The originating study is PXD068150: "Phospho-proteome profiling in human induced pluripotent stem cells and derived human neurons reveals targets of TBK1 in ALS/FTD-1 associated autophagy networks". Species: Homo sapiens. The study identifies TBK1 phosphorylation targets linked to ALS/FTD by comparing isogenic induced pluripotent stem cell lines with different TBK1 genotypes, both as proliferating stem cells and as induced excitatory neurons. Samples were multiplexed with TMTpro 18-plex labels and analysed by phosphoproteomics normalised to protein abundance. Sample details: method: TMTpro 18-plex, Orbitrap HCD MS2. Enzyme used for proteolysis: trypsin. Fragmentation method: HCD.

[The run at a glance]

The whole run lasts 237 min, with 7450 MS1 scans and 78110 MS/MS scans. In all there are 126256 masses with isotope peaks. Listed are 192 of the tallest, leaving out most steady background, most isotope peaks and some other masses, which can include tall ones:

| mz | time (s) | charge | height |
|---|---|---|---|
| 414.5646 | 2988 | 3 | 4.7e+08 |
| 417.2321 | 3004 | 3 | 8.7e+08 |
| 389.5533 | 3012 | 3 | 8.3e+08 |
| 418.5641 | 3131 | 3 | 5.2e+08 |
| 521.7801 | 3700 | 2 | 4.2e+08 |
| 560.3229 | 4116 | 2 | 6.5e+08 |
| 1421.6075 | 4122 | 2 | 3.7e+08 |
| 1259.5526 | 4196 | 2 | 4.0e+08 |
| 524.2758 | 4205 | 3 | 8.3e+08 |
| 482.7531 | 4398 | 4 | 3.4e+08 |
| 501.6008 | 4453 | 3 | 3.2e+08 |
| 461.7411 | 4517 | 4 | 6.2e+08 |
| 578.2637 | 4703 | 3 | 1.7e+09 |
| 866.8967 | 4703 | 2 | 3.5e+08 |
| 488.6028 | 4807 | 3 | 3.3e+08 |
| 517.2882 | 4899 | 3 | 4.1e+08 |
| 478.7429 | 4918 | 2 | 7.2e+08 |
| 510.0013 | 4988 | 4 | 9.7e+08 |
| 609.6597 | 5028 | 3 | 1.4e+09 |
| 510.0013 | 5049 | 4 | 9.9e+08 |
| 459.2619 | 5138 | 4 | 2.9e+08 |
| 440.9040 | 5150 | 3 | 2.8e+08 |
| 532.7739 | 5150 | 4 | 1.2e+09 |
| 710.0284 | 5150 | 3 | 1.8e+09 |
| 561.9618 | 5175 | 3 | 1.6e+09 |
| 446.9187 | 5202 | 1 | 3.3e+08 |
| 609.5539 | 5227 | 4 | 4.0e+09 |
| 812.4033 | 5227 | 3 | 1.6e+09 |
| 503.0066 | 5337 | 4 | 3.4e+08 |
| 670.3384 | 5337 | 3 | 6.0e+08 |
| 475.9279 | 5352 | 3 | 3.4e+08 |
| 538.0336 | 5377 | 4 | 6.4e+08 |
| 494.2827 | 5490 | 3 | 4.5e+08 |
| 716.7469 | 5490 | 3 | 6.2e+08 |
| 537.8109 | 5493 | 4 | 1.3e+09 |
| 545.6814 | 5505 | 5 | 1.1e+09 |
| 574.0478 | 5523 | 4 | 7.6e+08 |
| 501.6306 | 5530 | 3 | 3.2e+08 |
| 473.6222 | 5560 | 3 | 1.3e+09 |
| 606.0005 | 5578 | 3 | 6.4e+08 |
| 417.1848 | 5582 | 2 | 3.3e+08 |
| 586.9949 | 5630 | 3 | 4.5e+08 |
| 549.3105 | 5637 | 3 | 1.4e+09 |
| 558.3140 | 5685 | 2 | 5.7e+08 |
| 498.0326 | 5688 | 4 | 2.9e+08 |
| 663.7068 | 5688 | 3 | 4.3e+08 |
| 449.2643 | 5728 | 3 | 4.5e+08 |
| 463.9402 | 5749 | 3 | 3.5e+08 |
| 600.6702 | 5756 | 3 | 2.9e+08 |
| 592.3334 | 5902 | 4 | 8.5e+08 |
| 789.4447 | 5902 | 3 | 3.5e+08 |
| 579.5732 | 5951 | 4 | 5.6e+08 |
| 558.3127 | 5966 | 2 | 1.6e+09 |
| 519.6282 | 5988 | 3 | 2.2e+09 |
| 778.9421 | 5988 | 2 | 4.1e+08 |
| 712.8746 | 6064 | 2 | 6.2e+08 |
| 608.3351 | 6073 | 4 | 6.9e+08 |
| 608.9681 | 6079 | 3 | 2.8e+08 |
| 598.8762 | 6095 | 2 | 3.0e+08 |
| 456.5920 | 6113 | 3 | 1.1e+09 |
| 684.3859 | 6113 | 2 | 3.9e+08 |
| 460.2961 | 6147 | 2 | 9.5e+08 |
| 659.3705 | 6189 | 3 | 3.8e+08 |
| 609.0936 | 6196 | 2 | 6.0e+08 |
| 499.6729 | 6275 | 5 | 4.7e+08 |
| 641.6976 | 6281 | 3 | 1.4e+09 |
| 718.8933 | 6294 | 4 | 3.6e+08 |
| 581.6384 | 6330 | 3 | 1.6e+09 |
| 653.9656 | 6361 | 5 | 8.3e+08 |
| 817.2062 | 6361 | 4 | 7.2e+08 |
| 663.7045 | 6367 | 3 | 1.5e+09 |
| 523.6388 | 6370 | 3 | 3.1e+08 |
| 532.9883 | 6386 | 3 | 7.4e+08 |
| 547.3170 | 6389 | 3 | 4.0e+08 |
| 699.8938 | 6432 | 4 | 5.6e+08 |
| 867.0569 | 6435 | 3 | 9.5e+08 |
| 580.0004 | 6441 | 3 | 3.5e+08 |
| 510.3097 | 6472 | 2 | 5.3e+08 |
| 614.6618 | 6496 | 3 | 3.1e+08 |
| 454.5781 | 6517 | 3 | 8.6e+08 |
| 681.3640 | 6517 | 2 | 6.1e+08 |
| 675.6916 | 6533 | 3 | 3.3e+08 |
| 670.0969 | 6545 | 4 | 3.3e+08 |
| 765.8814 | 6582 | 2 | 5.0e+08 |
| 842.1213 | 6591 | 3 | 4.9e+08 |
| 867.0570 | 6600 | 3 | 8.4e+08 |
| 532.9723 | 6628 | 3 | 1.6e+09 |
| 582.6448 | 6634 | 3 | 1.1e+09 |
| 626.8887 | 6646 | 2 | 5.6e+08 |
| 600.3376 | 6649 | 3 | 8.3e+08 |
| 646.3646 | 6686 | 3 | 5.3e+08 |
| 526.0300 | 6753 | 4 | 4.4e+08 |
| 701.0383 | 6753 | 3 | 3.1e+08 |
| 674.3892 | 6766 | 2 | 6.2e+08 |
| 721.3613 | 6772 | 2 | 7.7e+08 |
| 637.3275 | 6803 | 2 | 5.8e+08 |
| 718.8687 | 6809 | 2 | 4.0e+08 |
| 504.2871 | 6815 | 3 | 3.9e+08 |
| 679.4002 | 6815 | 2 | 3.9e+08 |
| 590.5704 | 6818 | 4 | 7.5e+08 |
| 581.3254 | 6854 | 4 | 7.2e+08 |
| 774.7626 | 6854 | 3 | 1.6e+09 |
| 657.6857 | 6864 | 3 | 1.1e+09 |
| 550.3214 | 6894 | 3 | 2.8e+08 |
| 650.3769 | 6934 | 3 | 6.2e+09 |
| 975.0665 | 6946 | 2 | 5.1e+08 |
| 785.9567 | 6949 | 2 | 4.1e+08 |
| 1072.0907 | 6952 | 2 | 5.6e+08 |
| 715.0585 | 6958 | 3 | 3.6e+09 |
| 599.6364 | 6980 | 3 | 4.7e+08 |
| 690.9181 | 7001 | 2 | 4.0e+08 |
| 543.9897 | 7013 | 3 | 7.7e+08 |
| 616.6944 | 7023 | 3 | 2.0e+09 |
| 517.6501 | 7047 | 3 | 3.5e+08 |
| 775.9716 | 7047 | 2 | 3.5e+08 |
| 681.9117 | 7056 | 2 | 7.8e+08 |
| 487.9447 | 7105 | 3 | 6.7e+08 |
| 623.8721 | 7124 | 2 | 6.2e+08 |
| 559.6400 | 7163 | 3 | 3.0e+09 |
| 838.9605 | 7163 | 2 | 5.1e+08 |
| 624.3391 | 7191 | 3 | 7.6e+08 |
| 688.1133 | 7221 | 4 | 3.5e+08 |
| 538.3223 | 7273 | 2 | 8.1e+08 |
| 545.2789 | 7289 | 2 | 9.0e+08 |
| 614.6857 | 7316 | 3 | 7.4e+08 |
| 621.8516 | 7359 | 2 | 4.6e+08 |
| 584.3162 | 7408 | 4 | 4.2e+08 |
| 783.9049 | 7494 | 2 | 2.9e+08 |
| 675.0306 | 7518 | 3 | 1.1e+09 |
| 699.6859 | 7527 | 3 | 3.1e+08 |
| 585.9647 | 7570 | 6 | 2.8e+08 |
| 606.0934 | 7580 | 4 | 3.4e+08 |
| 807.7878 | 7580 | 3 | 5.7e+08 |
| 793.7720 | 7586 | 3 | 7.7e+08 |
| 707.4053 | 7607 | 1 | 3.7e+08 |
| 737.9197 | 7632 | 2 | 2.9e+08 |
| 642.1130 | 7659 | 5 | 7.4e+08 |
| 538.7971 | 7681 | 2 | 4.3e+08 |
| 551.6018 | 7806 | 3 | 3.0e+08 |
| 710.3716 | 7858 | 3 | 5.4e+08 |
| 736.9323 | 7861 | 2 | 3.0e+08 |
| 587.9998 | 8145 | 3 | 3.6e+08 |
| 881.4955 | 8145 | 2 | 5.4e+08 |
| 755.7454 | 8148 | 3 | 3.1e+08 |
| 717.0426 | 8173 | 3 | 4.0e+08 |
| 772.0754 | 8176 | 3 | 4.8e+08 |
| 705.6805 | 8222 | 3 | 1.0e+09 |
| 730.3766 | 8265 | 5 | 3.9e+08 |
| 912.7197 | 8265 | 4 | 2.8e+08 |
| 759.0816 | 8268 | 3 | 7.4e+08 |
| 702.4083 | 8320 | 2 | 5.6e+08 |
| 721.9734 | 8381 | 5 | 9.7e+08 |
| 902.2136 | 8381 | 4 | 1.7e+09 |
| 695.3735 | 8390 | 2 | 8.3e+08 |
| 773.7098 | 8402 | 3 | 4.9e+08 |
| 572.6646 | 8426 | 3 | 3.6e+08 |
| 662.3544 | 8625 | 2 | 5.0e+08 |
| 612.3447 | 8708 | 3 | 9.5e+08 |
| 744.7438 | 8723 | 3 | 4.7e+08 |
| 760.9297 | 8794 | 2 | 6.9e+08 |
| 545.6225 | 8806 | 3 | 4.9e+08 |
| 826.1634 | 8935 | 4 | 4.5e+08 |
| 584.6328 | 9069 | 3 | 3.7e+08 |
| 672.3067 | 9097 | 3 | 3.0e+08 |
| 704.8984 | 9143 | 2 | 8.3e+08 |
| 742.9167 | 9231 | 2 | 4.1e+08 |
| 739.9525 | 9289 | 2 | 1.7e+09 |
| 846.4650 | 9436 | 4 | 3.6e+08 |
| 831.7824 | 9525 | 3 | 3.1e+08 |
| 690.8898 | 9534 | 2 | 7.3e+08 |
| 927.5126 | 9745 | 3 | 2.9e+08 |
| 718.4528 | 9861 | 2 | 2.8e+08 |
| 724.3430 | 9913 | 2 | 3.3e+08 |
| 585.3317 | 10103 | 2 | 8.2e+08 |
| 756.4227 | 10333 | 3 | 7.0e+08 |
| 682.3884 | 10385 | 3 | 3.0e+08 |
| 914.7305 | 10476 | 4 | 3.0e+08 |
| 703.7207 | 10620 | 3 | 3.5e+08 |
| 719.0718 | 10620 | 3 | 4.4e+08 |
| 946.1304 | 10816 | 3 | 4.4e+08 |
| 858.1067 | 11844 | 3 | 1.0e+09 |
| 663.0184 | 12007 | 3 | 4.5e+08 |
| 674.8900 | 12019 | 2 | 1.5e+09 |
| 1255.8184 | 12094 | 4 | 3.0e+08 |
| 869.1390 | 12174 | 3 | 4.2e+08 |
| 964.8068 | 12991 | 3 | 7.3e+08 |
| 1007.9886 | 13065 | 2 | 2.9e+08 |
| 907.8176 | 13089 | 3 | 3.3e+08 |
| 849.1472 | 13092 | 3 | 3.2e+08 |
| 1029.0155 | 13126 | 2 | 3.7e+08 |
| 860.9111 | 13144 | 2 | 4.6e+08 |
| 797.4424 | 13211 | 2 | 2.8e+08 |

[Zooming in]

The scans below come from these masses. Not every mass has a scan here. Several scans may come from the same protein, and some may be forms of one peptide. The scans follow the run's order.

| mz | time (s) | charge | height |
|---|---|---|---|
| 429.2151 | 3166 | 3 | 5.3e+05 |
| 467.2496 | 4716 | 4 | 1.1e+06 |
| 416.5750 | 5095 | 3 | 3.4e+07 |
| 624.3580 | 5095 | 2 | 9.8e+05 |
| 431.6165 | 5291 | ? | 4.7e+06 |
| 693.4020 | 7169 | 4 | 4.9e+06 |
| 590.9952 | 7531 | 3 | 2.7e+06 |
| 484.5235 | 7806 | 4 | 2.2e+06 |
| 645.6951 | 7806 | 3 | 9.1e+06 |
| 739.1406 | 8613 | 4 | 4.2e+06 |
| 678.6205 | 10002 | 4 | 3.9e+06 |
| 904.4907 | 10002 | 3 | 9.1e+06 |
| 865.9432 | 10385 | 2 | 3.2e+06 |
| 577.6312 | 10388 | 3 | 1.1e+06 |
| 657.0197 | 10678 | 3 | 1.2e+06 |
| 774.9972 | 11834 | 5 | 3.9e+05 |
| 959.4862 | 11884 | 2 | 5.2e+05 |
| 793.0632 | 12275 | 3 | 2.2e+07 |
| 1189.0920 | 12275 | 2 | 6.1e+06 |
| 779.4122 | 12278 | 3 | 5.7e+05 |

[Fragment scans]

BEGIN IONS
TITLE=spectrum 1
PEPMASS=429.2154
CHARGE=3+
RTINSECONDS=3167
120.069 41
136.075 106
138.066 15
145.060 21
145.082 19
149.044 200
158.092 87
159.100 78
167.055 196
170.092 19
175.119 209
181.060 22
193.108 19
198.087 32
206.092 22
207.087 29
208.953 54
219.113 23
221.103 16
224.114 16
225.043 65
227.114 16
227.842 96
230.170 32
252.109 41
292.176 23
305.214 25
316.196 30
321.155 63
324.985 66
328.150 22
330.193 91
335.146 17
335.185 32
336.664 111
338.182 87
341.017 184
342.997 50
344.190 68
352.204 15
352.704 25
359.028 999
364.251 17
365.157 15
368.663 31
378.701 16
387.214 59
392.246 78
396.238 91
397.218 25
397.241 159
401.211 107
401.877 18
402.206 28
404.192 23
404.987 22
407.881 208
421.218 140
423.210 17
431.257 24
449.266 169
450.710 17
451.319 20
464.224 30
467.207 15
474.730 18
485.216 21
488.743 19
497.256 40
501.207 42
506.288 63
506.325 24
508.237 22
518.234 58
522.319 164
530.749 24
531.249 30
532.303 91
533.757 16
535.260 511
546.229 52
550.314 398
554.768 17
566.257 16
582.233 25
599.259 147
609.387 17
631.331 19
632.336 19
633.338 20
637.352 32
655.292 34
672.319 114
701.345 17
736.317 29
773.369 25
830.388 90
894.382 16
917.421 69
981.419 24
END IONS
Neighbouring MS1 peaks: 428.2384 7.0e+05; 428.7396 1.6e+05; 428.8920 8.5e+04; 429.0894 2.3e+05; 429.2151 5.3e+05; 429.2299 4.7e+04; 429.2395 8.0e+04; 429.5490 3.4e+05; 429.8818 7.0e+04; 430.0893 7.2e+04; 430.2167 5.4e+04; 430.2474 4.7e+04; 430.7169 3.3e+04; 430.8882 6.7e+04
Putative IDs:
#1 [TMTpro]-SGTHNM[Oxidation]YR | 0.99
Fragment ions:
ion	m/z
y1 +R	175.119
y2 +Y	338.182
y3 +M[Oxidation]	485.216
y4 +N	599.259
y5 +H	736.317
y5²⁺	368.663
y7 +GT	894.382
b1 +[TMTpro]-S	392.246
b2 +G	449.266
b3 +T	550.314
b4²⁺ +H	344.190
b5²⁺ +N	401.211
b6²⁺ +M[Oxidation]	474.730
y1-NH3	158.092
y2-NH3	321.155
y3-CH4SO	421.218
y3-H2O	467.207
y4-CH4SO	535.260
y4-NH3	582.233
y5-CH4SO	672.319
y5-CH4SO²⁺	336.664
y6-CH4SO	773.369
y7-CH4SO	830.388
b2-H2O	431.257
b3-H2O	532.303
b4-H2O²⁺	335.185
a1	364.251
a3	522.319
precursor-CH4SO³⁺	407.881
precursor-H2O³⁺	423.210
imm. Y	136.075
tag ion	305.214

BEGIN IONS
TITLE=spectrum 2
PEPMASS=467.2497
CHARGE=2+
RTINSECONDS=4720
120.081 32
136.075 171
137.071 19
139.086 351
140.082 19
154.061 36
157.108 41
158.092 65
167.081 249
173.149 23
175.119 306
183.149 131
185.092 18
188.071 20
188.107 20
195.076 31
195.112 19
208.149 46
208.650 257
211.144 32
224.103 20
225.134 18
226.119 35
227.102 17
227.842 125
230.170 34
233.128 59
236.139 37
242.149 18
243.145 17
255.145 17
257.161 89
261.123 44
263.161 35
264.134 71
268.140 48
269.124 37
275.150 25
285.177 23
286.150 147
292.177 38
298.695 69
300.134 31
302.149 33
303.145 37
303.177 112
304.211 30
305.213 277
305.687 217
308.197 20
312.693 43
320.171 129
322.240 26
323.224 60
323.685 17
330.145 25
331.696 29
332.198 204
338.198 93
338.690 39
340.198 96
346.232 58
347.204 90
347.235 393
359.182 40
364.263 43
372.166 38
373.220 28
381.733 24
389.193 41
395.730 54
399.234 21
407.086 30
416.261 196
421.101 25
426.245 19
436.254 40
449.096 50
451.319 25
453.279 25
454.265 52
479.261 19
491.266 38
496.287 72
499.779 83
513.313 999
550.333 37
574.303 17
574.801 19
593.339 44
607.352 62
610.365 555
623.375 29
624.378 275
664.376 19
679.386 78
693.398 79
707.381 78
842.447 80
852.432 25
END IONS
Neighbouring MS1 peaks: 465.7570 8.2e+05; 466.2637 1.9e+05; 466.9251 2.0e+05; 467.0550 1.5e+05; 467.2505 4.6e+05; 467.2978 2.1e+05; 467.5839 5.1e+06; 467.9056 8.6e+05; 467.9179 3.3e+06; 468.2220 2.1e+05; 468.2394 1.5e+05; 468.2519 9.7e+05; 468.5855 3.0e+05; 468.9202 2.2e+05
Putative IDs: no confident match

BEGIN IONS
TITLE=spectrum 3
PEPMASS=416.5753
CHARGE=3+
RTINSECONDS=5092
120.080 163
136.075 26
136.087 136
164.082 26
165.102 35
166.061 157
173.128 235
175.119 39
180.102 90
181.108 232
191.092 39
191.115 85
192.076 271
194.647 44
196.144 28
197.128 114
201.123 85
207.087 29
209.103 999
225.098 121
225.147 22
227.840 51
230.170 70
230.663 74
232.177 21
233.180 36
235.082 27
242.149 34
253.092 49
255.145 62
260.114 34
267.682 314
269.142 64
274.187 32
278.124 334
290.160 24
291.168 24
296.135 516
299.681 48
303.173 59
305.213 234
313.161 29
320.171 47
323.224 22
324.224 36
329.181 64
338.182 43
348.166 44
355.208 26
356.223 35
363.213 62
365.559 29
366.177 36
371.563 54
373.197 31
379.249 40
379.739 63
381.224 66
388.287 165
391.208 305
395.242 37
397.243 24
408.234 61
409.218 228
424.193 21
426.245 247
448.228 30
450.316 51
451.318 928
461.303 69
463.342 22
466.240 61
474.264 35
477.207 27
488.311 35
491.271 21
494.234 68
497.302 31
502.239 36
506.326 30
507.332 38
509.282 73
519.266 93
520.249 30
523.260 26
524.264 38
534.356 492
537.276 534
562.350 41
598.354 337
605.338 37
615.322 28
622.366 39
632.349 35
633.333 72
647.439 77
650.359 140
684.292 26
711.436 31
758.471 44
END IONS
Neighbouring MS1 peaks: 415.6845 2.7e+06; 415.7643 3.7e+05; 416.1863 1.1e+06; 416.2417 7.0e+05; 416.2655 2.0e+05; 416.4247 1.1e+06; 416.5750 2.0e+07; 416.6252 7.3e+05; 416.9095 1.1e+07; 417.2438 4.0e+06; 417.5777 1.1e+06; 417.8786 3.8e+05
Putative IDs:
#1 AHSIQIM[Oxidation]K[TMTpro] | 0.99
Fragment ions:
ion	m/z
y1 +K[TMTpro]	451.318
y2 +M[Oxidation]	598.354
y2²⁺	299.681
y3 +I	711.436
y3²⁺	356.223
b2 +AH	209.103
b3 +S	296.135
b4 +I	409.218
b5 +Q	537.276
b5²⁺	269.142
b6 +I	650.359
y2-CH4SO	534.356
y2-CH4SO²⁺	267.682
y2-NH3²⁺	291.168
y3-CH4SO	647.439
y3-CH4SO²⁺	324.224
b2-H2O	191.092
b3-H2O	278.124
b4-H2O	391.208
b5-H2O	519.266
b5-NH3	520.249
b6-H2O	632.349
b6-NH3	633.333
a2	181.108
a4	381.224
a5	509.282
a6	622.366
precursor-CH4SO³⁺	395.242
int(SI-CO)	173.128
int(SI)	201.123
int(HS-H2O)	207.087
int(HS)	225.098
int(IQ)	242.149
int(HSI-H2O)	320.171
int(SIQ)	329.181
int(HSI)	338.182
int(HSIQ)	466.240
tag ion	305.213

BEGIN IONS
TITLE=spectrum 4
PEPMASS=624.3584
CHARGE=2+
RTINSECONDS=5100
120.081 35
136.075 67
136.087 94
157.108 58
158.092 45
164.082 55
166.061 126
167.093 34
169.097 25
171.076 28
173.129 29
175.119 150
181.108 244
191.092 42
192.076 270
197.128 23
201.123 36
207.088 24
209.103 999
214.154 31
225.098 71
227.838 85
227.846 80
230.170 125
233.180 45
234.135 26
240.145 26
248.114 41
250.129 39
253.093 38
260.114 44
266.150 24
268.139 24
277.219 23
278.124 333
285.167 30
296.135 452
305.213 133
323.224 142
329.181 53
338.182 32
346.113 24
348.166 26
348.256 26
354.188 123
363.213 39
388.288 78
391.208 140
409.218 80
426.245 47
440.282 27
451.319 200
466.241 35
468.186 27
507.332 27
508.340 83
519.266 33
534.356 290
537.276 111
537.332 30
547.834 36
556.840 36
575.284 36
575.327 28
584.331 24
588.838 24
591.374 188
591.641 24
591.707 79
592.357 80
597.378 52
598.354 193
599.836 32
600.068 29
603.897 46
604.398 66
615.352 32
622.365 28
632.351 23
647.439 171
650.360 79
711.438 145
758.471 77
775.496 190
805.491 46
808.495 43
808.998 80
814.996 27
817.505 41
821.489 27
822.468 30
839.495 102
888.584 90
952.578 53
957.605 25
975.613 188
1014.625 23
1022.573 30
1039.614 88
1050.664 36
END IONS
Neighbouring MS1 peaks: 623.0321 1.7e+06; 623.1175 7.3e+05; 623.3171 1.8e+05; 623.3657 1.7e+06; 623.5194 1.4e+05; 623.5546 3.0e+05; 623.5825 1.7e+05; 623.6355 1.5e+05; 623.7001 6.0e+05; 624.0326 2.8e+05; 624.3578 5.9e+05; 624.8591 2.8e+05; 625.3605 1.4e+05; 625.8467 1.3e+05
Same neutral mass as scan 3, at another charge and at about the same time. Shared peaks include scan 3's b2, b3, b4, b5, b6, y1, y2 and y3.
Putative IDs:
#1 AHSIQIM[Oxidation]K[TMTpro] | 0.99
Fragment ions:
ion	m/z
y1 +K[TMTpro]	451.319
y2 +M[Oxidation]	598.354
y3 +I	711.438
y4 +Q	839.495
y5 +I	952.578
y6 +S	1039.614
y7²⁺ +H	588.838
b2 +AH	209.103
b3 +S	296.135
b4 +I	409.218
b5 +Q	537.276
b6 +I	650.360
y2-CH4SO	534.356
y3-CH4SO	647.439
y4-CH4SO	775.496
y4-H2O	821.489
y4-NH3	822.468
y5-CH4SO	888.584
y6-CH4SO	975.613
y7-CH4SO²⁺	556.840
b2-H2O	191.092
b3-H2O	278.124
b4-H2O	391.208
b5-H2O	519.266
b6-H2O	632.351
a2	181.108
a3	268.139
a6	622.365
precursor-CH4SO²⁺	592.357
precursor-H2O²⁺	615.352
int(SI-CO)	173.129
int(SI)	201.123
int(HS-H2O)	207.088
int(HS)	225.098
int(SIQ)	329.181
int(HSI)	338.182
int(HSIQ)	466.241
tag ion	305.213

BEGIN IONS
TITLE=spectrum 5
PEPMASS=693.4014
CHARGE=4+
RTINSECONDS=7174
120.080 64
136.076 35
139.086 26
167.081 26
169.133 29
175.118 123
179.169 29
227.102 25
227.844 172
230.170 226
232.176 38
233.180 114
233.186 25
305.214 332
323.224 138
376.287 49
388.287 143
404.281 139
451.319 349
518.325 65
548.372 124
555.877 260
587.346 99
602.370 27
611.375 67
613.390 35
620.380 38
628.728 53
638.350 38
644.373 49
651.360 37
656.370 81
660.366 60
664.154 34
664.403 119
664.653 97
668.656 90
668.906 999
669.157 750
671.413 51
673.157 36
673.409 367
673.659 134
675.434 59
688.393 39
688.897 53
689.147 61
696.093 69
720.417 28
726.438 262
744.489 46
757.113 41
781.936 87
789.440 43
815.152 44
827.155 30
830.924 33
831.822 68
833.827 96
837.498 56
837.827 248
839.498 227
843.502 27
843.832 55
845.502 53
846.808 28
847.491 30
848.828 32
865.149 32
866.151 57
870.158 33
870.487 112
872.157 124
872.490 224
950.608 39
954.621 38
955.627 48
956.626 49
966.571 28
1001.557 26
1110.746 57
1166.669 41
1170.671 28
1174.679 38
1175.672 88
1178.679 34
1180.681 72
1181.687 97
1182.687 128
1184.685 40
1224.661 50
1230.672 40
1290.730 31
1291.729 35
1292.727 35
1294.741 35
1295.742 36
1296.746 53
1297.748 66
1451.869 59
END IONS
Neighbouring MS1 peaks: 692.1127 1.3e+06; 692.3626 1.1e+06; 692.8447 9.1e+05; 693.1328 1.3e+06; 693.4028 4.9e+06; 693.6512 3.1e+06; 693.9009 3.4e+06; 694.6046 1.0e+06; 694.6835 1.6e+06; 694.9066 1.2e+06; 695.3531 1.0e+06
Putative IDs:
#1 [TMTpro]-VNS[Phospho]TTK[TMTpro]PEDGGLK[TMTpro]K[TMTpro] | 0.85
#2 [TMTpro]-VNST[Phospho]TK[TMTpro]PEDGGLK[TMTpro]K[TMTpro] | 0.10
The fragments leave the site open.
Fragment ions (top candidate):
ion	m/z
y1 +K[TMTpro]	451.319
y5	1110.746
y5²⁺	555.877
y6²⁺ +D	613.390
y8 +PE	1451.869
y8²⁺	726.438
y9³⁺ +K[TMTpro]	628.728
y11³⁺ +TT	696.093
b1 +[TMTpro]-V	404.281
b2 +N	518.325
b6²⁺	660.366
b9²⁺ +PED	830.924
b3-H3PO4	587.346
b4-H3PO4	688.393
b5-H3PO4	789.440
b6-H3PO4²⁺	611.375
b6-H2O²⁺	651.360
b9-H3PO4²⁺	781.936
a1	376.287
precursor-H3PO4⁴⁺	668.906
precursor-H2O⁴⁺	688.897
precursor-NH3⁴⁺	689.147
tag ion	305.214
precursor-H3PO4⁴⁺ 13C	669.157

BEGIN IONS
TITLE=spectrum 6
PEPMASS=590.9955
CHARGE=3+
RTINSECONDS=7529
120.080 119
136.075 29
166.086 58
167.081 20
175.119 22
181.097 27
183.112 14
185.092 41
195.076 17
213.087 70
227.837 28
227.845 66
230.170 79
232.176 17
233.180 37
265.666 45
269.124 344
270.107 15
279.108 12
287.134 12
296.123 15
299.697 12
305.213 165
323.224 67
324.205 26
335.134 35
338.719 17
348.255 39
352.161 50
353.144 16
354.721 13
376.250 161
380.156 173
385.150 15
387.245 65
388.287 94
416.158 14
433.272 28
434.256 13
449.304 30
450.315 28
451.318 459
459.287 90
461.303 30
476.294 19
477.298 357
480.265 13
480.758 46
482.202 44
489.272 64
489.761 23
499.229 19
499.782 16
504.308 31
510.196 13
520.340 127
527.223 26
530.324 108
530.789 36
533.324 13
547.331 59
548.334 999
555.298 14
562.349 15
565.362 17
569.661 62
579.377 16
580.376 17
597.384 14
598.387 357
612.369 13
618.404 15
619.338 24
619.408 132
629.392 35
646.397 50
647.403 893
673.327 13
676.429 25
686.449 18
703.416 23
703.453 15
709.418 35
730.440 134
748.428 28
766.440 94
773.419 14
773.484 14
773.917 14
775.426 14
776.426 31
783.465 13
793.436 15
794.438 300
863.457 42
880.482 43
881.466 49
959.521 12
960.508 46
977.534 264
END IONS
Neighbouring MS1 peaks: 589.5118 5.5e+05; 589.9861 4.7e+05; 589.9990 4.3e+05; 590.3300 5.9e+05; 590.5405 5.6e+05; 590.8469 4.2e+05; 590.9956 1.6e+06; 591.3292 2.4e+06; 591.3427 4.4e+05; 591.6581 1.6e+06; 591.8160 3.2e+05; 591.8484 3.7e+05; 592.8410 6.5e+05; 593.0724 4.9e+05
Putative IDs:
#1 [TMTpro]-ATAVM[Oxidation]PD[Dehydrated]GQFK[TMTpro] | 0.90
Fragment ions:
ion	m/z
y1 +K[TMTpro]	451.318
y2 +F	598.387
y2²⁺	299.697
y4 +GQ	783.465
y5 +D[Dehydrated]	880.482
y6 +P	977.534
y6²⁺	489.272
b1 +[TMTpro]-A	376.250
b2 +T	477.298
b3 +A	548.334
b4 +V	647.403
b5 +M[Oxidation]	794.438
y2-H2O	580.376
y3-NH3	709.418
y4-NH3	766.440
y5-NH3	863.457
y6-H2O	959.521
y6-NH3	960.508
y6-H2O²⁺	480.265
y6-NH3²⁺	480.758
b2-H2O	459.287
b3-H2O	530.324
b4-H2O	629.392
b5-CH4SO	730.440
b5-H2O	776.426
a1	348.255
a2	449.304
a3	520.340
a4	619.408
precursor-CH4SO³⁺	569.661
int(PD[Dehydrated]-CO)	167.081
int(PD[Dehydrated])	195.076
int(PD[Dehydrated]GQ)	380.156
int(PD[Dehydrated]GQF)	527.223
imm. F	120.080
tag ion	305.213

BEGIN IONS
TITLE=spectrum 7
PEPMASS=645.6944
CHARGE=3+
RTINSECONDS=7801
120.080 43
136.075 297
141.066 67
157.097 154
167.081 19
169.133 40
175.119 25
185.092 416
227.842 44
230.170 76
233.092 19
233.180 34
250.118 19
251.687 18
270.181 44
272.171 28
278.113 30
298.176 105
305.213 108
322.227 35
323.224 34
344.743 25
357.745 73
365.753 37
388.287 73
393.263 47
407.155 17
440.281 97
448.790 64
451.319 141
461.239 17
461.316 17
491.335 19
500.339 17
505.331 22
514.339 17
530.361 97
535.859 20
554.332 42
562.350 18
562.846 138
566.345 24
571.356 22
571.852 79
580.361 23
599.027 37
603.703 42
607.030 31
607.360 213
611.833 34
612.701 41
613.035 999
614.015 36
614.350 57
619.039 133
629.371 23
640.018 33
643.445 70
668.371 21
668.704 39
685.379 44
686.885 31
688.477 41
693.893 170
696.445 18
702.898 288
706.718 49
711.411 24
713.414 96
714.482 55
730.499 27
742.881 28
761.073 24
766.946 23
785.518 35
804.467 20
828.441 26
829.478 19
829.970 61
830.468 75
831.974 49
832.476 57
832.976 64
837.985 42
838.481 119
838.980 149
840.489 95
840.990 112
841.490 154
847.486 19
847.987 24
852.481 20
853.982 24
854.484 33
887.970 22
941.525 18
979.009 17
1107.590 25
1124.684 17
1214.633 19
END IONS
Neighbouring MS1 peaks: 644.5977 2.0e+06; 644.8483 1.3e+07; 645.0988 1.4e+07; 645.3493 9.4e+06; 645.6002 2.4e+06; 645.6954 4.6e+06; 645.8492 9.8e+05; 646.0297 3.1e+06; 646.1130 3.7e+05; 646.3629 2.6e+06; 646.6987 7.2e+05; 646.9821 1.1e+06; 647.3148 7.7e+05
Putative IDs:
#1 [TMTpro]-RLRPS[Phospho]LDFDK[TMTpro] | 0.99
Fragment ions:
ion	m/z
y1 +K[TMTpro]	451.319
y2 +D	566.345
y3 +F	713.414
y4 +D	828.441
y5 +L	941.525
b1 +[TMTpro]-R	461.316
b3 +LR	730.499
b3²⁺	365.753
b7²⁺	611.833
b9²⁺ +FD	742.881
y7-H3PO4	1107.590
b5-H3PO4²⁺	448.790
b6-H3PO4²⁺	505.331
b7-H3PO4	1124.684
b7-H3PO4²⁺	562.846
b9-H3PO4²⁺	693.893
precursor-H3PO4³⁺	613.035
precursor-NH3³⁺	640.018
imm. F	120.080
tag ion	305.213

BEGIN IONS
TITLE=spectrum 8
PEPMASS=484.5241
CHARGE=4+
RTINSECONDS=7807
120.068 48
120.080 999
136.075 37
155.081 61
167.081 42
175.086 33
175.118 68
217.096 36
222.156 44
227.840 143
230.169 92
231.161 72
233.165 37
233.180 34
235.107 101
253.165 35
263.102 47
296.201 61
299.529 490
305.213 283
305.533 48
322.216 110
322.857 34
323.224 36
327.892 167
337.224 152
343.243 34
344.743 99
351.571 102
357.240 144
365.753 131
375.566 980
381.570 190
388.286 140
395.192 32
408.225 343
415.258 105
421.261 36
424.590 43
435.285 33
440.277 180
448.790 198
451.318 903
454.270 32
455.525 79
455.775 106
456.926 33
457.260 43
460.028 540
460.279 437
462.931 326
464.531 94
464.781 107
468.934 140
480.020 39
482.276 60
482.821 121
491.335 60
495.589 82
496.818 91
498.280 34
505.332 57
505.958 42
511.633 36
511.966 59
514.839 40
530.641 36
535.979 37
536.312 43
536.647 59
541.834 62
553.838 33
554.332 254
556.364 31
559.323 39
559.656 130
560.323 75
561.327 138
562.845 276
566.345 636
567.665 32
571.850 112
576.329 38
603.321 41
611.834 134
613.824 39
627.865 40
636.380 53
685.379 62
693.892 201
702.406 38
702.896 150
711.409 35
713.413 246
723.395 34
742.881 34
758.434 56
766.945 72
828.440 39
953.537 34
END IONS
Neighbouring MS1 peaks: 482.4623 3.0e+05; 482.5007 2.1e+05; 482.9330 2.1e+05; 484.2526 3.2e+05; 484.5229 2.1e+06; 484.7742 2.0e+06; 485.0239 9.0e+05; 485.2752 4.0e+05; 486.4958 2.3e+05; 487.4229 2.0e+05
Same neutral mass as scan 7, at another charge and at about the same time. Recurring here: scan 7's b3²⁺, b7²⁺, b9²⁺, y1, y2, y3 and y4.
Putative IDs:
#1 [TMTpro]-RLRPS[Phospho]LDFDK[TMTpro] | 0.99
Fragment ions:
ion	m/z
y1 +K[TMTpro]	451.318
y2 +D	566.345
y3 +F	713.413
y4 +D	828.440
b1²⁺ +[TMTpro]-R	231.161
b3²⁺ +LR	365.753
b7²⁺	611.834
b7³⁺	408.225
b9²⁺ +FD	742.881
b9³⁺	495.589
b3-NH3²⁺	357.240
b5-H3PO4²⁺	448.790
b6-H3PO4²⁺	505.332
b7-H3PO4²⁺	562.845
b7-NH3²⁺	603.321
b8-H3PO4²⁺	636.380
b9-H3PO4²⁺	693.892
precursor-H3PO4⁴⁺	460.028
precursor-H2O⁴⁺	480.020
int(DF-CO)	235.107
int(DF)	263.102
imm. F	120.080
tag ion	305.213
precursor-H3PO4⁴⁺ 13C	460.279

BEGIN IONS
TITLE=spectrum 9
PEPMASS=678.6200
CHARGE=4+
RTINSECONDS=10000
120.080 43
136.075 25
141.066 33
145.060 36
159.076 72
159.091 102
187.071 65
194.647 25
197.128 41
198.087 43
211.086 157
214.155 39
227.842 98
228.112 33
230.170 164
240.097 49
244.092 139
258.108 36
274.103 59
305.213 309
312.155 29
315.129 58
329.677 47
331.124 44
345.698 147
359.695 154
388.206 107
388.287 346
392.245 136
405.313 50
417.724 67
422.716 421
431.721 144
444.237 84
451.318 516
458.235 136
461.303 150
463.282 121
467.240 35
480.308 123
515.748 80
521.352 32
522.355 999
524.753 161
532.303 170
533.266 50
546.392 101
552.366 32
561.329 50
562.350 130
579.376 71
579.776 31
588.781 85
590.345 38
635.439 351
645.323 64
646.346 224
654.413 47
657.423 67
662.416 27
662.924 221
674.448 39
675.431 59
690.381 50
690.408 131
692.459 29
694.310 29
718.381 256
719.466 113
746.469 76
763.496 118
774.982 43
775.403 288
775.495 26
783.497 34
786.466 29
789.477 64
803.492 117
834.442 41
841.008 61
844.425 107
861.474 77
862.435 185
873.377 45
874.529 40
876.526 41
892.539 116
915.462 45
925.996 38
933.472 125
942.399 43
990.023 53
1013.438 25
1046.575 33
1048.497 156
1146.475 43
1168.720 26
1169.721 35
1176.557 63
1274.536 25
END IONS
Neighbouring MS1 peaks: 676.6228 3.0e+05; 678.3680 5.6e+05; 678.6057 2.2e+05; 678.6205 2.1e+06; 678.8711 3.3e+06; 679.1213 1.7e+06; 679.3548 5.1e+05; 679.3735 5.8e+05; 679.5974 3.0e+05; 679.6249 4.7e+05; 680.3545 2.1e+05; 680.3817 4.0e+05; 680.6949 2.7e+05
Putative IDs:
#1 [TMTpro]-SAS[Phospho]WGSADQLK[TMTpro]EQIAK[TMTpro] | 0.99
Fragment ions:
ion	m/z
y1 +K[TMTpro]	451.318
y2 +A	522.355
y3 +I	635.439
y4 +Q	763.496
y5 +E	892.539
y6²⁺ +K[TMTpro]	662.924
y7²⁺ +L	719.466
y8²⁺ +Q	783.497
y9²⁺ +D	841.008
y10²⁺ +A	876.526
b1 +[TMTpro]-S	392.245
b2 +A	463.282
b5 +S[Phospho]WG	873.377
b8 +SAD	1146.475
b9 +Q	1274.536
y4-NH3	746.469
y5-H2O	874.529
y6-NH3²⁺	654.413
y8-NH3²⁺	774.982
b3-H3PO4	532.303
b4-H3PO4	718.381
b5-H3PO4	775.403
b6-H3PO4	862.435
b6-H2O	942.399
b7-H3PO4	933.472
b7-H2O	1013.438
b8-H3PO4	1048.497
b9-H3PO4	1176.557
b11-H3PO4²⁺	861.474
b12-H3PO4²⁺	925.996
b13-H3PO4²⁺	990.023
b14-H3PO4²⁺	1046.575
int(SA-H2O)	141.066
int(GS)	145.060
int(SA)	159.076
int(AD)	187.071
int(EQ-H2O)	240.097
int(DQ)	244.092
int(EQ)	258.108
int(SAD)	274.103
int(ADQ)	315.129
int(GSAD)	331.124
int(LK[TMTpro])	546.392
int(K[TMTpro]E)	562.350
int(LK[TMTpro]E-H2O)	657.423
int(QLK[TMTpro])	674.448
int(LK[TMTpro]E)	675.431
int(K[TMTpro]EQ)	690.408
int(DQLK[TMTpro])	789.477
int(QLK[TMTpro]E)	803.492
imm. W	159.091
tag ion	305.213

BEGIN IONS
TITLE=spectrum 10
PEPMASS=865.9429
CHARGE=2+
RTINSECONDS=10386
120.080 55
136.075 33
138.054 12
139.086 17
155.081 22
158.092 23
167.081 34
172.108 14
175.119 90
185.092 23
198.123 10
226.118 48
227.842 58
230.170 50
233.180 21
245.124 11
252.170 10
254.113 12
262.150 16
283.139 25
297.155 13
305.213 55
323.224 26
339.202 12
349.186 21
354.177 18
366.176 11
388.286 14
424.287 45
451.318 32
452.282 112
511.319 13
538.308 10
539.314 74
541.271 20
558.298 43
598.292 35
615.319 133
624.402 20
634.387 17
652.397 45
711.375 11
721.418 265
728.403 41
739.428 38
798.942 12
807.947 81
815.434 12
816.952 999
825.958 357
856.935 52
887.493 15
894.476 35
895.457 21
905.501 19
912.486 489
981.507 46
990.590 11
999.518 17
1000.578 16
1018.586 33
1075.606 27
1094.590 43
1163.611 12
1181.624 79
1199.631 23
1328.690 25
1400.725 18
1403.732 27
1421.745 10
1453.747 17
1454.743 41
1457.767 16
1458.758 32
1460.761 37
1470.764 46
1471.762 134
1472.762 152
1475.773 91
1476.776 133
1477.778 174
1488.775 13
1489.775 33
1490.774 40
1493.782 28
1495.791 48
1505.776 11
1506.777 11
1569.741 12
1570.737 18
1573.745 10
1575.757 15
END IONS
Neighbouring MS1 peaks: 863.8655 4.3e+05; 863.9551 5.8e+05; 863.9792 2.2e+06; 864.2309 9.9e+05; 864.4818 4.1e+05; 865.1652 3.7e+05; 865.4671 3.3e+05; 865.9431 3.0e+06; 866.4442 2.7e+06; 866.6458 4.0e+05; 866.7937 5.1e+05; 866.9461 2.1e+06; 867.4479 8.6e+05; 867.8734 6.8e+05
Putative IDs:
#1 [TMTpro]-FSLS[Phospho]PSLGPQASR | 0.99
Fragment ions:
ion	m/z
y1 +R	175.119
y2 +S	262.150
y5 +PQA	558.298
y6 +G	615.319
y7 +L	728.403
y8 +S	815.434
y9 +P	912.486
b1 +[TMTpro]-F	452.282
b2 +S	539.314
b3 +L	652.397
y1-NH3	158.092
y2-NH3	245.124
y5-NH3	541.271
y6-NH3	598.292
y7-NH3	711.375
y9-H2O	894.476
y9-NH3	895.457
y10-H3PO4	981.507
y11-H3PO4	1094.590
y12-H3PO4	1181.624
b3-H2O	634.387
b4-H3PO4	721.418
b6-H3PO4	905.501
b7-H3PO4	1018.586
b8-H3PO4	1075.606
a1	424.287
a2	511.319
a3	624.402
precursor-H3PO4²⁺	816.952
precursor-H2O²⁺	856.935
int(GP)	155.081
int(PS-H2O)	167.081
int(PS)	185.092
int(PQ-CO)	198.123
int(PQ)	226.118
int(GPQ)	283.139
int(PQA)	297.155
int(GPQA)	354.177
imm. F	120.080
tag ion	305.213

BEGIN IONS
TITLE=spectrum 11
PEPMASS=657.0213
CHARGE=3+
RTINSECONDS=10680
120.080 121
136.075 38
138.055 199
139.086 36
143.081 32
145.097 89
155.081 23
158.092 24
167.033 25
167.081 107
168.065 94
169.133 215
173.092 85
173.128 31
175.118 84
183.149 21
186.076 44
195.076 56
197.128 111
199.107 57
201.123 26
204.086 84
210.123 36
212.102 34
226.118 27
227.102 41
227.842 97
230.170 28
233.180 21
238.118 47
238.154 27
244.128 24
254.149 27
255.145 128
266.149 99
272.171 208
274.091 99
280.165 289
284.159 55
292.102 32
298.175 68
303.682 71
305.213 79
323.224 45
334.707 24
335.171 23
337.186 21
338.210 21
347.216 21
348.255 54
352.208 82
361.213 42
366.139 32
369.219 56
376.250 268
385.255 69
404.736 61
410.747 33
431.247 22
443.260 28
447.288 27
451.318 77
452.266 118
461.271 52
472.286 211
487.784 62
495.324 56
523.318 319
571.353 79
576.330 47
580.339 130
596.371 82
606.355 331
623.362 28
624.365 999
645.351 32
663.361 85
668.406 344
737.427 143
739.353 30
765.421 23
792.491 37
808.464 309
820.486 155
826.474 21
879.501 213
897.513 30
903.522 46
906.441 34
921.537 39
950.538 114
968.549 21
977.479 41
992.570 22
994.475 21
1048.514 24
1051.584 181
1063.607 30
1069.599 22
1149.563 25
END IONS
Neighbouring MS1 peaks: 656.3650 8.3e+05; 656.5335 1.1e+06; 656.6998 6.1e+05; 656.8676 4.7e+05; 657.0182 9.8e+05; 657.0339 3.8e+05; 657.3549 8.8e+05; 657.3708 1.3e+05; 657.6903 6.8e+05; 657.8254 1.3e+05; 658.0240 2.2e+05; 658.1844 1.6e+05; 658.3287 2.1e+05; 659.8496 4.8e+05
Putative IDs:
#1 [TMTpro]-AFTPVTAAAS[Phospho]PVSLPR | 0.99
Fragment ions:
ion	m/z
y1 +R	175.118
y2 +P	272.171
y3 +L	385.255
y4 +S	472.286
y5 +V	571.353
y6 +P	668.406
y6²⁺	334.707
y8 +AS[Phospho]	906.441
y9 +A	977.479
y10 +A	1048.514
y11 +T	1149.563
b1 +[TMTpro]-A	376.250
b2 +F	523.318
b3 +T	624.365
b5 +PV	820.486
b6 +T	921.537
b7 +A	992.570
b8 +A	1063.607
y1-NH3	158.092
y2-NH3	255.145
y7-H3PO4	737.427
y7-H3PO4²⁺	369.219
y8-H3PO4	808.464
y8-H3PO4²⁺	404.736
y9-H3PO4	879.501
y10-H3PO4	950.538
y11-H3PO4	1051.584
b3-H2O	606.355
b6-H2O	903.522
a1	348.255
a2	495.324
a3	596.371
a5	792.491
int(AA)	143.081
int(TA-CO)	145.097
int(TA-H2O)	155.081
int(PV-CO)	169.133
int(TA)	173.092
int(VT-CO)	173.128
int(PV)	197.128
int(TP)	199.107
int(VT)	201.123
int(TAA-H2O)	226.118
int(TAA)	244.128
int(PVS-H2O)	266.149
int(TPV-H2O)	280.165
int(PVS)	284.159
int(TPV)	298.175
imm. F	120.080
tag ion	305.213

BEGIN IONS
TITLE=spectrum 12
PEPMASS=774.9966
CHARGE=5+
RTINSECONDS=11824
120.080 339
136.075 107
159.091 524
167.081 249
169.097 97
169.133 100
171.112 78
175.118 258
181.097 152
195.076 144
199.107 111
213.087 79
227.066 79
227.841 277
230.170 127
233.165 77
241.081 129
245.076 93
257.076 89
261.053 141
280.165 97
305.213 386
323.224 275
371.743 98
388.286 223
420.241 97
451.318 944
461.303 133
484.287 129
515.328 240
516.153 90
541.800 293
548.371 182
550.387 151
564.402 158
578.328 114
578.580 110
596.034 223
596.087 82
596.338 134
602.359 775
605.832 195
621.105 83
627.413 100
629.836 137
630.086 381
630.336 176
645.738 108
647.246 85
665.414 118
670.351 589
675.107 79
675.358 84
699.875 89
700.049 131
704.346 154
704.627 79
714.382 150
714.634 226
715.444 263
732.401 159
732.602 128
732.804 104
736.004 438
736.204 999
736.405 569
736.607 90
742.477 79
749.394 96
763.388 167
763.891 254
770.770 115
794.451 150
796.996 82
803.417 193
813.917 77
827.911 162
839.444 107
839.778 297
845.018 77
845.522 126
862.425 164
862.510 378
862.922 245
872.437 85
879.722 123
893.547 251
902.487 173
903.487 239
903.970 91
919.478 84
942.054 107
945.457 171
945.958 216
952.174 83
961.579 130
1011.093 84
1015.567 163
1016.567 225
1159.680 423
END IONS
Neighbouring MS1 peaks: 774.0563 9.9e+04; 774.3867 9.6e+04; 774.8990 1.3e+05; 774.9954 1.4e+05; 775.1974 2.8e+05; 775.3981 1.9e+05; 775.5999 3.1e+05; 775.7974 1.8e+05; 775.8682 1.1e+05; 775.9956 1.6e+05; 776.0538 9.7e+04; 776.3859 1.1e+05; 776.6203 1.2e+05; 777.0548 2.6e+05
Putative IDs:
#1 [TMTpro]-DK[TMTpro]DDQEWES[Phospho]PS[Phospho]PPK[TMTpro]PTVFISGVIAR | 0.99
Fragment ions:
ion	m/z
y1 +R	175.118
y5	515.328
y6 +S	602.359
y7 +I	715.444
y8 +F	862.510
y9 +V	961.579
y11 +PT	1159.680
y13²⁺ +PK[TMTpro]	845.018
y14²⁺ +P	893.547
y14³⁺	596.034
b1 +[TMTpro]-D	420.241
b3²⁺ +K[TMTpro]D	484.287
b4²⁺ +D	541.800
b5²⁺ +Q	605.832
b6²⁺ +E	670.351
b7²⁺ +W	763.388
b8²⁺ +E	827.911
y16-H2O²⁺	1016.567
b9-H3PO4²⁺	862.425
int(PPK[TMTpro])	627.413
imm. F	120.080
imm. W	159.091
tag ion	305.213
b7²⁺ 13C	763.891
y13²⁺ 13C	845.522
b9-H3PO4²⁺ 13C	862.922

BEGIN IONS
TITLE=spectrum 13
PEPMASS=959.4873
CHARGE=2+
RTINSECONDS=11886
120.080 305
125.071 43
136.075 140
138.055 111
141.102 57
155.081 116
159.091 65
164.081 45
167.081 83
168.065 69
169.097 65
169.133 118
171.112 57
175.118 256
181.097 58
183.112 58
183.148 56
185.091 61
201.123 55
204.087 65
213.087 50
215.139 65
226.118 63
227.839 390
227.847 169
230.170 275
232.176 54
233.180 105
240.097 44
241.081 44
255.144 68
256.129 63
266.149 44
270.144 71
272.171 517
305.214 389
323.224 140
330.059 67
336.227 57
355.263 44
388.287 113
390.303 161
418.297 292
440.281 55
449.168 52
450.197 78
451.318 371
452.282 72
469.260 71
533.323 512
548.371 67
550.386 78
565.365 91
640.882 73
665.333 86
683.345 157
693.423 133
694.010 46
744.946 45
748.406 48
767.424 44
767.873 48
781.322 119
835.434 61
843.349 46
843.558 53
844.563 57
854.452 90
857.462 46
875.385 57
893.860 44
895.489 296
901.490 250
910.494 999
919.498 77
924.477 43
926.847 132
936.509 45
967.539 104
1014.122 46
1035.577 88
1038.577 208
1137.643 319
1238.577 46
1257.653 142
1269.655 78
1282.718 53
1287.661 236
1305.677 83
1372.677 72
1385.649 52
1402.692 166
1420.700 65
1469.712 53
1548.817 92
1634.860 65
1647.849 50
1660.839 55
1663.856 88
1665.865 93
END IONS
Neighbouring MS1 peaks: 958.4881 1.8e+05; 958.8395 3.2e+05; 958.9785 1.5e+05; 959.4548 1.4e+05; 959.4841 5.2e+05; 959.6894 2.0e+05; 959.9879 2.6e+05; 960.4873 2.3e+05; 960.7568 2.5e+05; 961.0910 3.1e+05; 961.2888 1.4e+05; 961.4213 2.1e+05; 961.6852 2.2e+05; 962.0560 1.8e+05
Putative IDs:
#1 [TMTpro]-IDFSSIAVPGTSS[Phospho]PR | 0.90
#2 [TMTpro]-IDFSSIAVPGTS[Phospho]SPR | 0.05
The fragments leave the site open.
Fragment ions (top candidate):
ion	m/z
y1 +R	175.118
y2 +P	272.171
y7	781.322
y12	1238.577
y13 +F	1385.649
b1 +[TMTpro]-I	418.297
b2 +D	533.323
b4 +FS	767.424
b5 +S	854.452
b6 +I	967.539
b7 +A	1038.577
b8 +V	1137.643
y2-NH3	255.144
y7-H3PO4	683.345
y13-H3PO4	1287.661
y14-H3PO4	1402.692
b13-H3PO4	1548.817
a1	390.303
precursor-H3PO4²⁺	910.494
int(PGT)	256.129
imm. F	120.080
tag ion	305.214

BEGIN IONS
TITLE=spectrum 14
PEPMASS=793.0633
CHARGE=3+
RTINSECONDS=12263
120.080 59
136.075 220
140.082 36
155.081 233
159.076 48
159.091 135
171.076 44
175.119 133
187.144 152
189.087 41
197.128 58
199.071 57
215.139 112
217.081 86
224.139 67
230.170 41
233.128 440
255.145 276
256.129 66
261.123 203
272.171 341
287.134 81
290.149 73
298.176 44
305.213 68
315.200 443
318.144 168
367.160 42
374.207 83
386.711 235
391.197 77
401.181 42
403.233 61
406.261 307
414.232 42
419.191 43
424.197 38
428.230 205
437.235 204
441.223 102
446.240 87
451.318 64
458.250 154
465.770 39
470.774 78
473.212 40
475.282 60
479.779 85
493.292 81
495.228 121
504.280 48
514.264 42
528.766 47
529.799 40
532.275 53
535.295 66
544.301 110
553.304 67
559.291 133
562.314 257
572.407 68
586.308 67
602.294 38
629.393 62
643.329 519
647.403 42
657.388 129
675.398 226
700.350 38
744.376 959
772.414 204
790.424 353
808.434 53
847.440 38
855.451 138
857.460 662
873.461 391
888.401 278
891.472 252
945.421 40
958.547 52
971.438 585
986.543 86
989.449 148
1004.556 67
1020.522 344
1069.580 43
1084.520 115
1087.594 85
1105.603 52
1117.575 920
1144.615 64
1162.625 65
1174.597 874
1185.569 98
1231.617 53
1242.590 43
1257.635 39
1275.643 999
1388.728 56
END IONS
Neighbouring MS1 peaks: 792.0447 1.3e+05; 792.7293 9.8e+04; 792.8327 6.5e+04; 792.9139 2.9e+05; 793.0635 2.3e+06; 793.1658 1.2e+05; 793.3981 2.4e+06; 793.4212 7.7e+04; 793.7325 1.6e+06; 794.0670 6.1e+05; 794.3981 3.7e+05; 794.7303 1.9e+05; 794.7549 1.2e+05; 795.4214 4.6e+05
Putative IDs:
#1 [TMTpro]-TSS[Phospho]LDTITGPYLTGQWPR | 0.95
#2 [TMTpro]-TS[Phospho]SLDTITGPYLTGQWPR | 0.05
The fragments leave the site open.
Fragment ions (top candidate):
ion	m/z
y1 +R	175.119
y2 +P	272.171
y3 +W	458.250
y4 +Q	586.308
y5 +G	643.329
y6 +T	744.376
y7 +L	857.460
y8 +Y	1020.522
y9 +P	1117.575
y9²⁺	559.291
y10 +G	1174.597
y11 +T	1275.643
y12 +I	1388.728
b1 +[TMTpro]-T	406.261
b2 +S	493.292
b5 +S[Phospho]LD	888.401
b6 +T	989.449
y2-NH3	255.145
y3-NH3	441.223
y11-H2O	1257.635
b2-H2O	475.282
b3-H3PO4	562.314
b4-H3PO4	675.398
b5-H3PO4	790.424
b6-H3PO4	891.472
b6-H2O	971.438
b7-H3PO4	1004.556
b7-H2O	1084.520
b8-H3PO4	1105.603
b8-H2O	1185.569
b9-H3PO4	1162.625
b9-H2O	1242.590
int(GP)	155.081
int(TG)	159.076
int(TI-CO)	187.144
int(DT-CO)	189.087
int(TI-H2O)	197.128
int(DT-H2O)	199.071
int(TI)	215.139
int(DT)	217.081
int(PY-CO)	233.128
int(TGP)	256.129
int(PY)	261.123
int(TGQ)	287.134
int(GPY)	318.144
int(PYL)	374.207
int(TGPY)	419.191
int(TGQW)	473.212
int(PYLTG)	532.275
imm. Y	136.075
imm. W	159.091
tag ion	305.213

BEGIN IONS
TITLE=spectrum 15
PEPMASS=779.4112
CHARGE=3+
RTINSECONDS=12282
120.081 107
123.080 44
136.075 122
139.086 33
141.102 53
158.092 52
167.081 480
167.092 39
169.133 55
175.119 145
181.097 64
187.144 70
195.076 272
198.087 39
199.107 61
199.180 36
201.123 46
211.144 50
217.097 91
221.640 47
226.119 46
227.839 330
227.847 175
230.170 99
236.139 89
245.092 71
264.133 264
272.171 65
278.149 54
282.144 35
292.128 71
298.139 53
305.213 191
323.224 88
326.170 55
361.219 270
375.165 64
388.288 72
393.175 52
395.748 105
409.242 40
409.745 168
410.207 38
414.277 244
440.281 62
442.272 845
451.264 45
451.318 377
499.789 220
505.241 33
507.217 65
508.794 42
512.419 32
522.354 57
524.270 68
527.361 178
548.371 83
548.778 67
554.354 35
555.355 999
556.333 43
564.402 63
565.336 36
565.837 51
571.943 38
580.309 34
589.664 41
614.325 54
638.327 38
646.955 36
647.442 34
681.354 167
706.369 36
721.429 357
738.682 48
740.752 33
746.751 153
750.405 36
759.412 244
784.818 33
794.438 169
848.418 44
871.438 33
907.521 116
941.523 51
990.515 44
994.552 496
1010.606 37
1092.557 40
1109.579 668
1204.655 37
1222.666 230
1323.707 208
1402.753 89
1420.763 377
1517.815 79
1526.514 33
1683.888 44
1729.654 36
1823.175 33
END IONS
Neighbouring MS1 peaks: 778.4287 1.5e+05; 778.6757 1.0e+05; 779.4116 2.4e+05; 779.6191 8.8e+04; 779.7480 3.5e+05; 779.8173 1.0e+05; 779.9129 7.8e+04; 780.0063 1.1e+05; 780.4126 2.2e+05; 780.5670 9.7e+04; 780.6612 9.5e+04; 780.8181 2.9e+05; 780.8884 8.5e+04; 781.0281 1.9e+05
Putative IDs:
#1 [TMTpro]-HLPS[Phospho]PPTLDSIITEYLR | 0.99
Fragment ions:
ion	m/z
y1 +R	175.119
y3 +YL	451.264
y4 +E	580.309
y5 +T	681.354
y6 +I	794.438
y7 +I	907.521
y8 +S	994.552
y9 +D	1109.579
y10 +L	1222.666
y11 +T	1323.707
y12 +P	1420.763
y13 +P	1517.815
y13²⁺	759.412
b1 +[TMTpro]-H	442.272
b1²⁺	221.640
b2 +L	555.355
b4²⁺ +PS[Phospho]	410.207
b8²⁺	614.325
y1-NH3	158.092
y4-NH3²⁺	282.144
y9-NH3	1092.557
y10-H2O	1204.655
y12-H2O	1402.753
y13-H2O²⁺	750.405
y15-H3PO4	1683.888
b4-H3PO4	721.429
b4-H3PO4²⁺	361.219
b5-H3PO4²⁺	409.745
b7-H3PO4²⁺	508.794
b7-H2O²⁺	548.778
b8-H3PO4²⁺	565.336
a1	414.277
a2	527.361
precursor-H3PO4³⁺	746.751
int(PT-H2O)	181.097
int(PT)	199.107
int(SI)	201.123
int(LP)	211.144
int(PPTL)	409.242
int(PPTLD)	524.270
imm. Y	136.075
tag ion	305.213
b8-H3PO4²⁺ 13C	565.837

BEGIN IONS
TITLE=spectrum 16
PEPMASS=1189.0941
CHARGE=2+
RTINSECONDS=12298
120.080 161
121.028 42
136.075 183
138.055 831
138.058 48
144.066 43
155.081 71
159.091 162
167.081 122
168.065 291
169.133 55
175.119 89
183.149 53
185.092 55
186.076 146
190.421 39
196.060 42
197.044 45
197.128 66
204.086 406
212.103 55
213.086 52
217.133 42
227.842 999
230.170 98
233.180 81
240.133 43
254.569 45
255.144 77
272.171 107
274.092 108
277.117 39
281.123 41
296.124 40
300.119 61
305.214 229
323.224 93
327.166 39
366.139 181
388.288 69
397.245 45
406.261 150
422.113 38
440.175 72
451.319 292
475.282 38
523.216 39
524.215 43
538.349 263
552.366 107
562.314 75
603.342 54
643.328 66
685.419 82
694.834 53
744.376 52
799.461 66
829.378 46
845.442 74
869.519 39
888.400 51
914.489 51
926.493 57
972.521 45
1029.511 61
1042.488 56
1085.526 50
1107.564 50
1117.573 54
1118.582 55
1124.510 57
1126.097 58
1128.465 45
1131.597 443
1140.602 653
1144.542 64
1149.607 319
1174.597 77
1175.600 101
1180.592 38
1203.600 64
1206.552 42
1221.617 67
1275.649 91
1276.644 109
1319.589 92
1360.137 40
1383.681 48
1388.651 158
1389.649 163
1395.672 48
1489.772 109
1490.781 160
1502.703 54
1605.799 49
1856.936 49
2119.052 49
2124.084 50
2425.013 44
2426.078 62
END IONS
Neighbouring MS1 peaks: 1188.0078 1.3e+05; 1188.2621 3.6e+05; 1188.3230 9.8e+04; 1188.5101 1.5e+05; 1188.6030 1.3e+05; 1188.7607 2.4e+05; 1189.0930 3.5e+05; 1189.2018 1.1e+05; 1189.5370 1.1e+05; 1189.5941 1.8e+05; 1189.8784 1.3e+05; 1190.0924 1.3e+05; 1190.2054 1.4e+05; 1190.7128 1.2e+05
Putative IDs:
#1 [TMTpro]-TSS[Phospho]LDTITGPYLTGQWPR | 0.45
#2 [TMTpro]-TS[Phospho]SLDTITGPYLTGQWPR | 0.45
The fragments leave the site open.
Fragment ions (top candidate):
ion	m/z
y1 +R	175.119
y2 +P	272.171
y5 +GQW	643.328
y6 +T	744.376
y9 +PYL	1117.573
y10 +G	1174.597
y11 +T	1275.649
y13 +TI	1489.772
b1 +[TMTpro]-T	406.261
b5	888.400
y2-NH3	255.144
b2-H2O	475.282
b3-H3PO4	562.314
b11-H2O	1502.703
imm. Y	136.075
imm. W	159.091
tag ion	305.214
y9 13C	1118.582
y10 13C	1175.600
y11 13C	1276.644
y13 13C	1490.781

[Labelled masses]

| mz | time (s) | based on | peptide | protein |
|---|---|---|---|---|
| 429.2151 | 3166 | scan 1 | [TMTpro]-SGTHNM[Oxidation]YR | RPL18A |
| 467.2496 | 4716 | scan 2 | unknown | - |
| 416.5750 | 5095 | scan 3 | AHSIQIM[Oxidation]K[TMTpro] | RPL18A |
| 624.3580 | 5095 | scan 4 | AHSIQIM[Oxidation]K[TMTpro] | RPL18A |
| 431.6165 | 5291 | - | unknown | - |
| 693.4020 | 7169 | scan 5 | [TMTpro]-VNS[Phospho]TTK[TMTpro]PEDGGLK[TMTpro]K[TMTpro] (site uncertain) | DCAF1 |
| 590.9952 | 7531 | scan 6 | [TMTpro]-ATAVM[Oxidation]PD[Dehydrated]GQFK[TMTpro] | PRDX1 |
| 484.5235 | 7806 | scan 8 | [TMTpro]-RLRPS[Phospho]LDFDK[TMTpro] | FAM53C |
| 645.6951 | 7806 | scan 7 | [TMTpro]-RLRPS[Phospho]LDFDK[TMTpro] | FAM53C |
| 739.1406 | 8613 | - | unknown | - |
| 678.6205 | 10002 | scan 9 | [TMTpro]-SAS[Phospho]WGSADQLK[TMTpro]EQIAK[TMTpro] | GLCCI1 |
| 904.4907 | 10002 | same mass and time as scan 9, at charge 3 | [TMTpro]-SAS[Phospho]WGSADQLK[TMTpro]EQIAK[TMTpro] | GLCCI1 |
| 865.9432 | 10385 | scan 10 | [TMTpro]-FSLS[Phospho]PSLGPQASR | FAM53C |
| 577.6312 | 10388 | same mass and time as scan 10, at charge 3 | [TMTpro]-FSLS[Phospho]PSLGPQASR | FAM53C |
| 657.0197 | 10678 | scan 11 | [TMTpro]-AFTPVTAAAS[Phospho]PVSLPR | DCAF1 |
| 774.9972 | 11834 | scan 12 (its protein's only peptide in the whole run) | [TMTpro]-DK[TMTpro]DDQEWES[Phospho]PS[Phospho]PPK[TMTpro]PTVFISGVIAR | DAP (rests on one peptide) |
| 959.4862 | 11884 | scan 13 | [TMTpro]-IDFSSIAVPGTSS[Phospho]PR (site uncertain) | DDI2 |
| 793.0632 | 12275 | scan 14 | [TMTpro]-TSS[Phospho]LDTITGPYLTGQWPR (site uncertain) | GLCCI1 |
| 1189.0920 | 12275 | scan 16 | [TMTpro]-TSS[Phospho]LDTITGPYLTGQWPR (site uncertain) | GLCCI1 |
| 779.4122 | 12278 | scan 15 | [TMTpro]-HLPS[Phospho]PPTLDSIITEYLR | DCAF1 |

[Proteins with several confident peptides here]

- Scans 1, 3 and 4: 2 peptides of Large ribosomal subunit protein eL20 (RPL18A, Q02543). These scans cover residues 88-95 and 121-128 of its 176 residues.
- Scans 5, 11 and 15: 3 peptides of DDB1- and CUL4-associated factor 1 (DCAF1, Q9Y4B6). These scans cover residues 253-266, 886-901 and 997-1013 of its 1507 residues.
- Scans 7, 8 and 10: 2 peptides of Protein FAM53C (FAM53C, Q9NYF3). These scans cover residues 231-243 and 295-304 of its 392 residues.
- Scans 9, 14 and 16: 2 peptides of Glucocorticoid-induced transcript 1 protein (GLCCI1, Q86VQ1). These scans cover residues 170-187 and 221-236 of its 547 residues.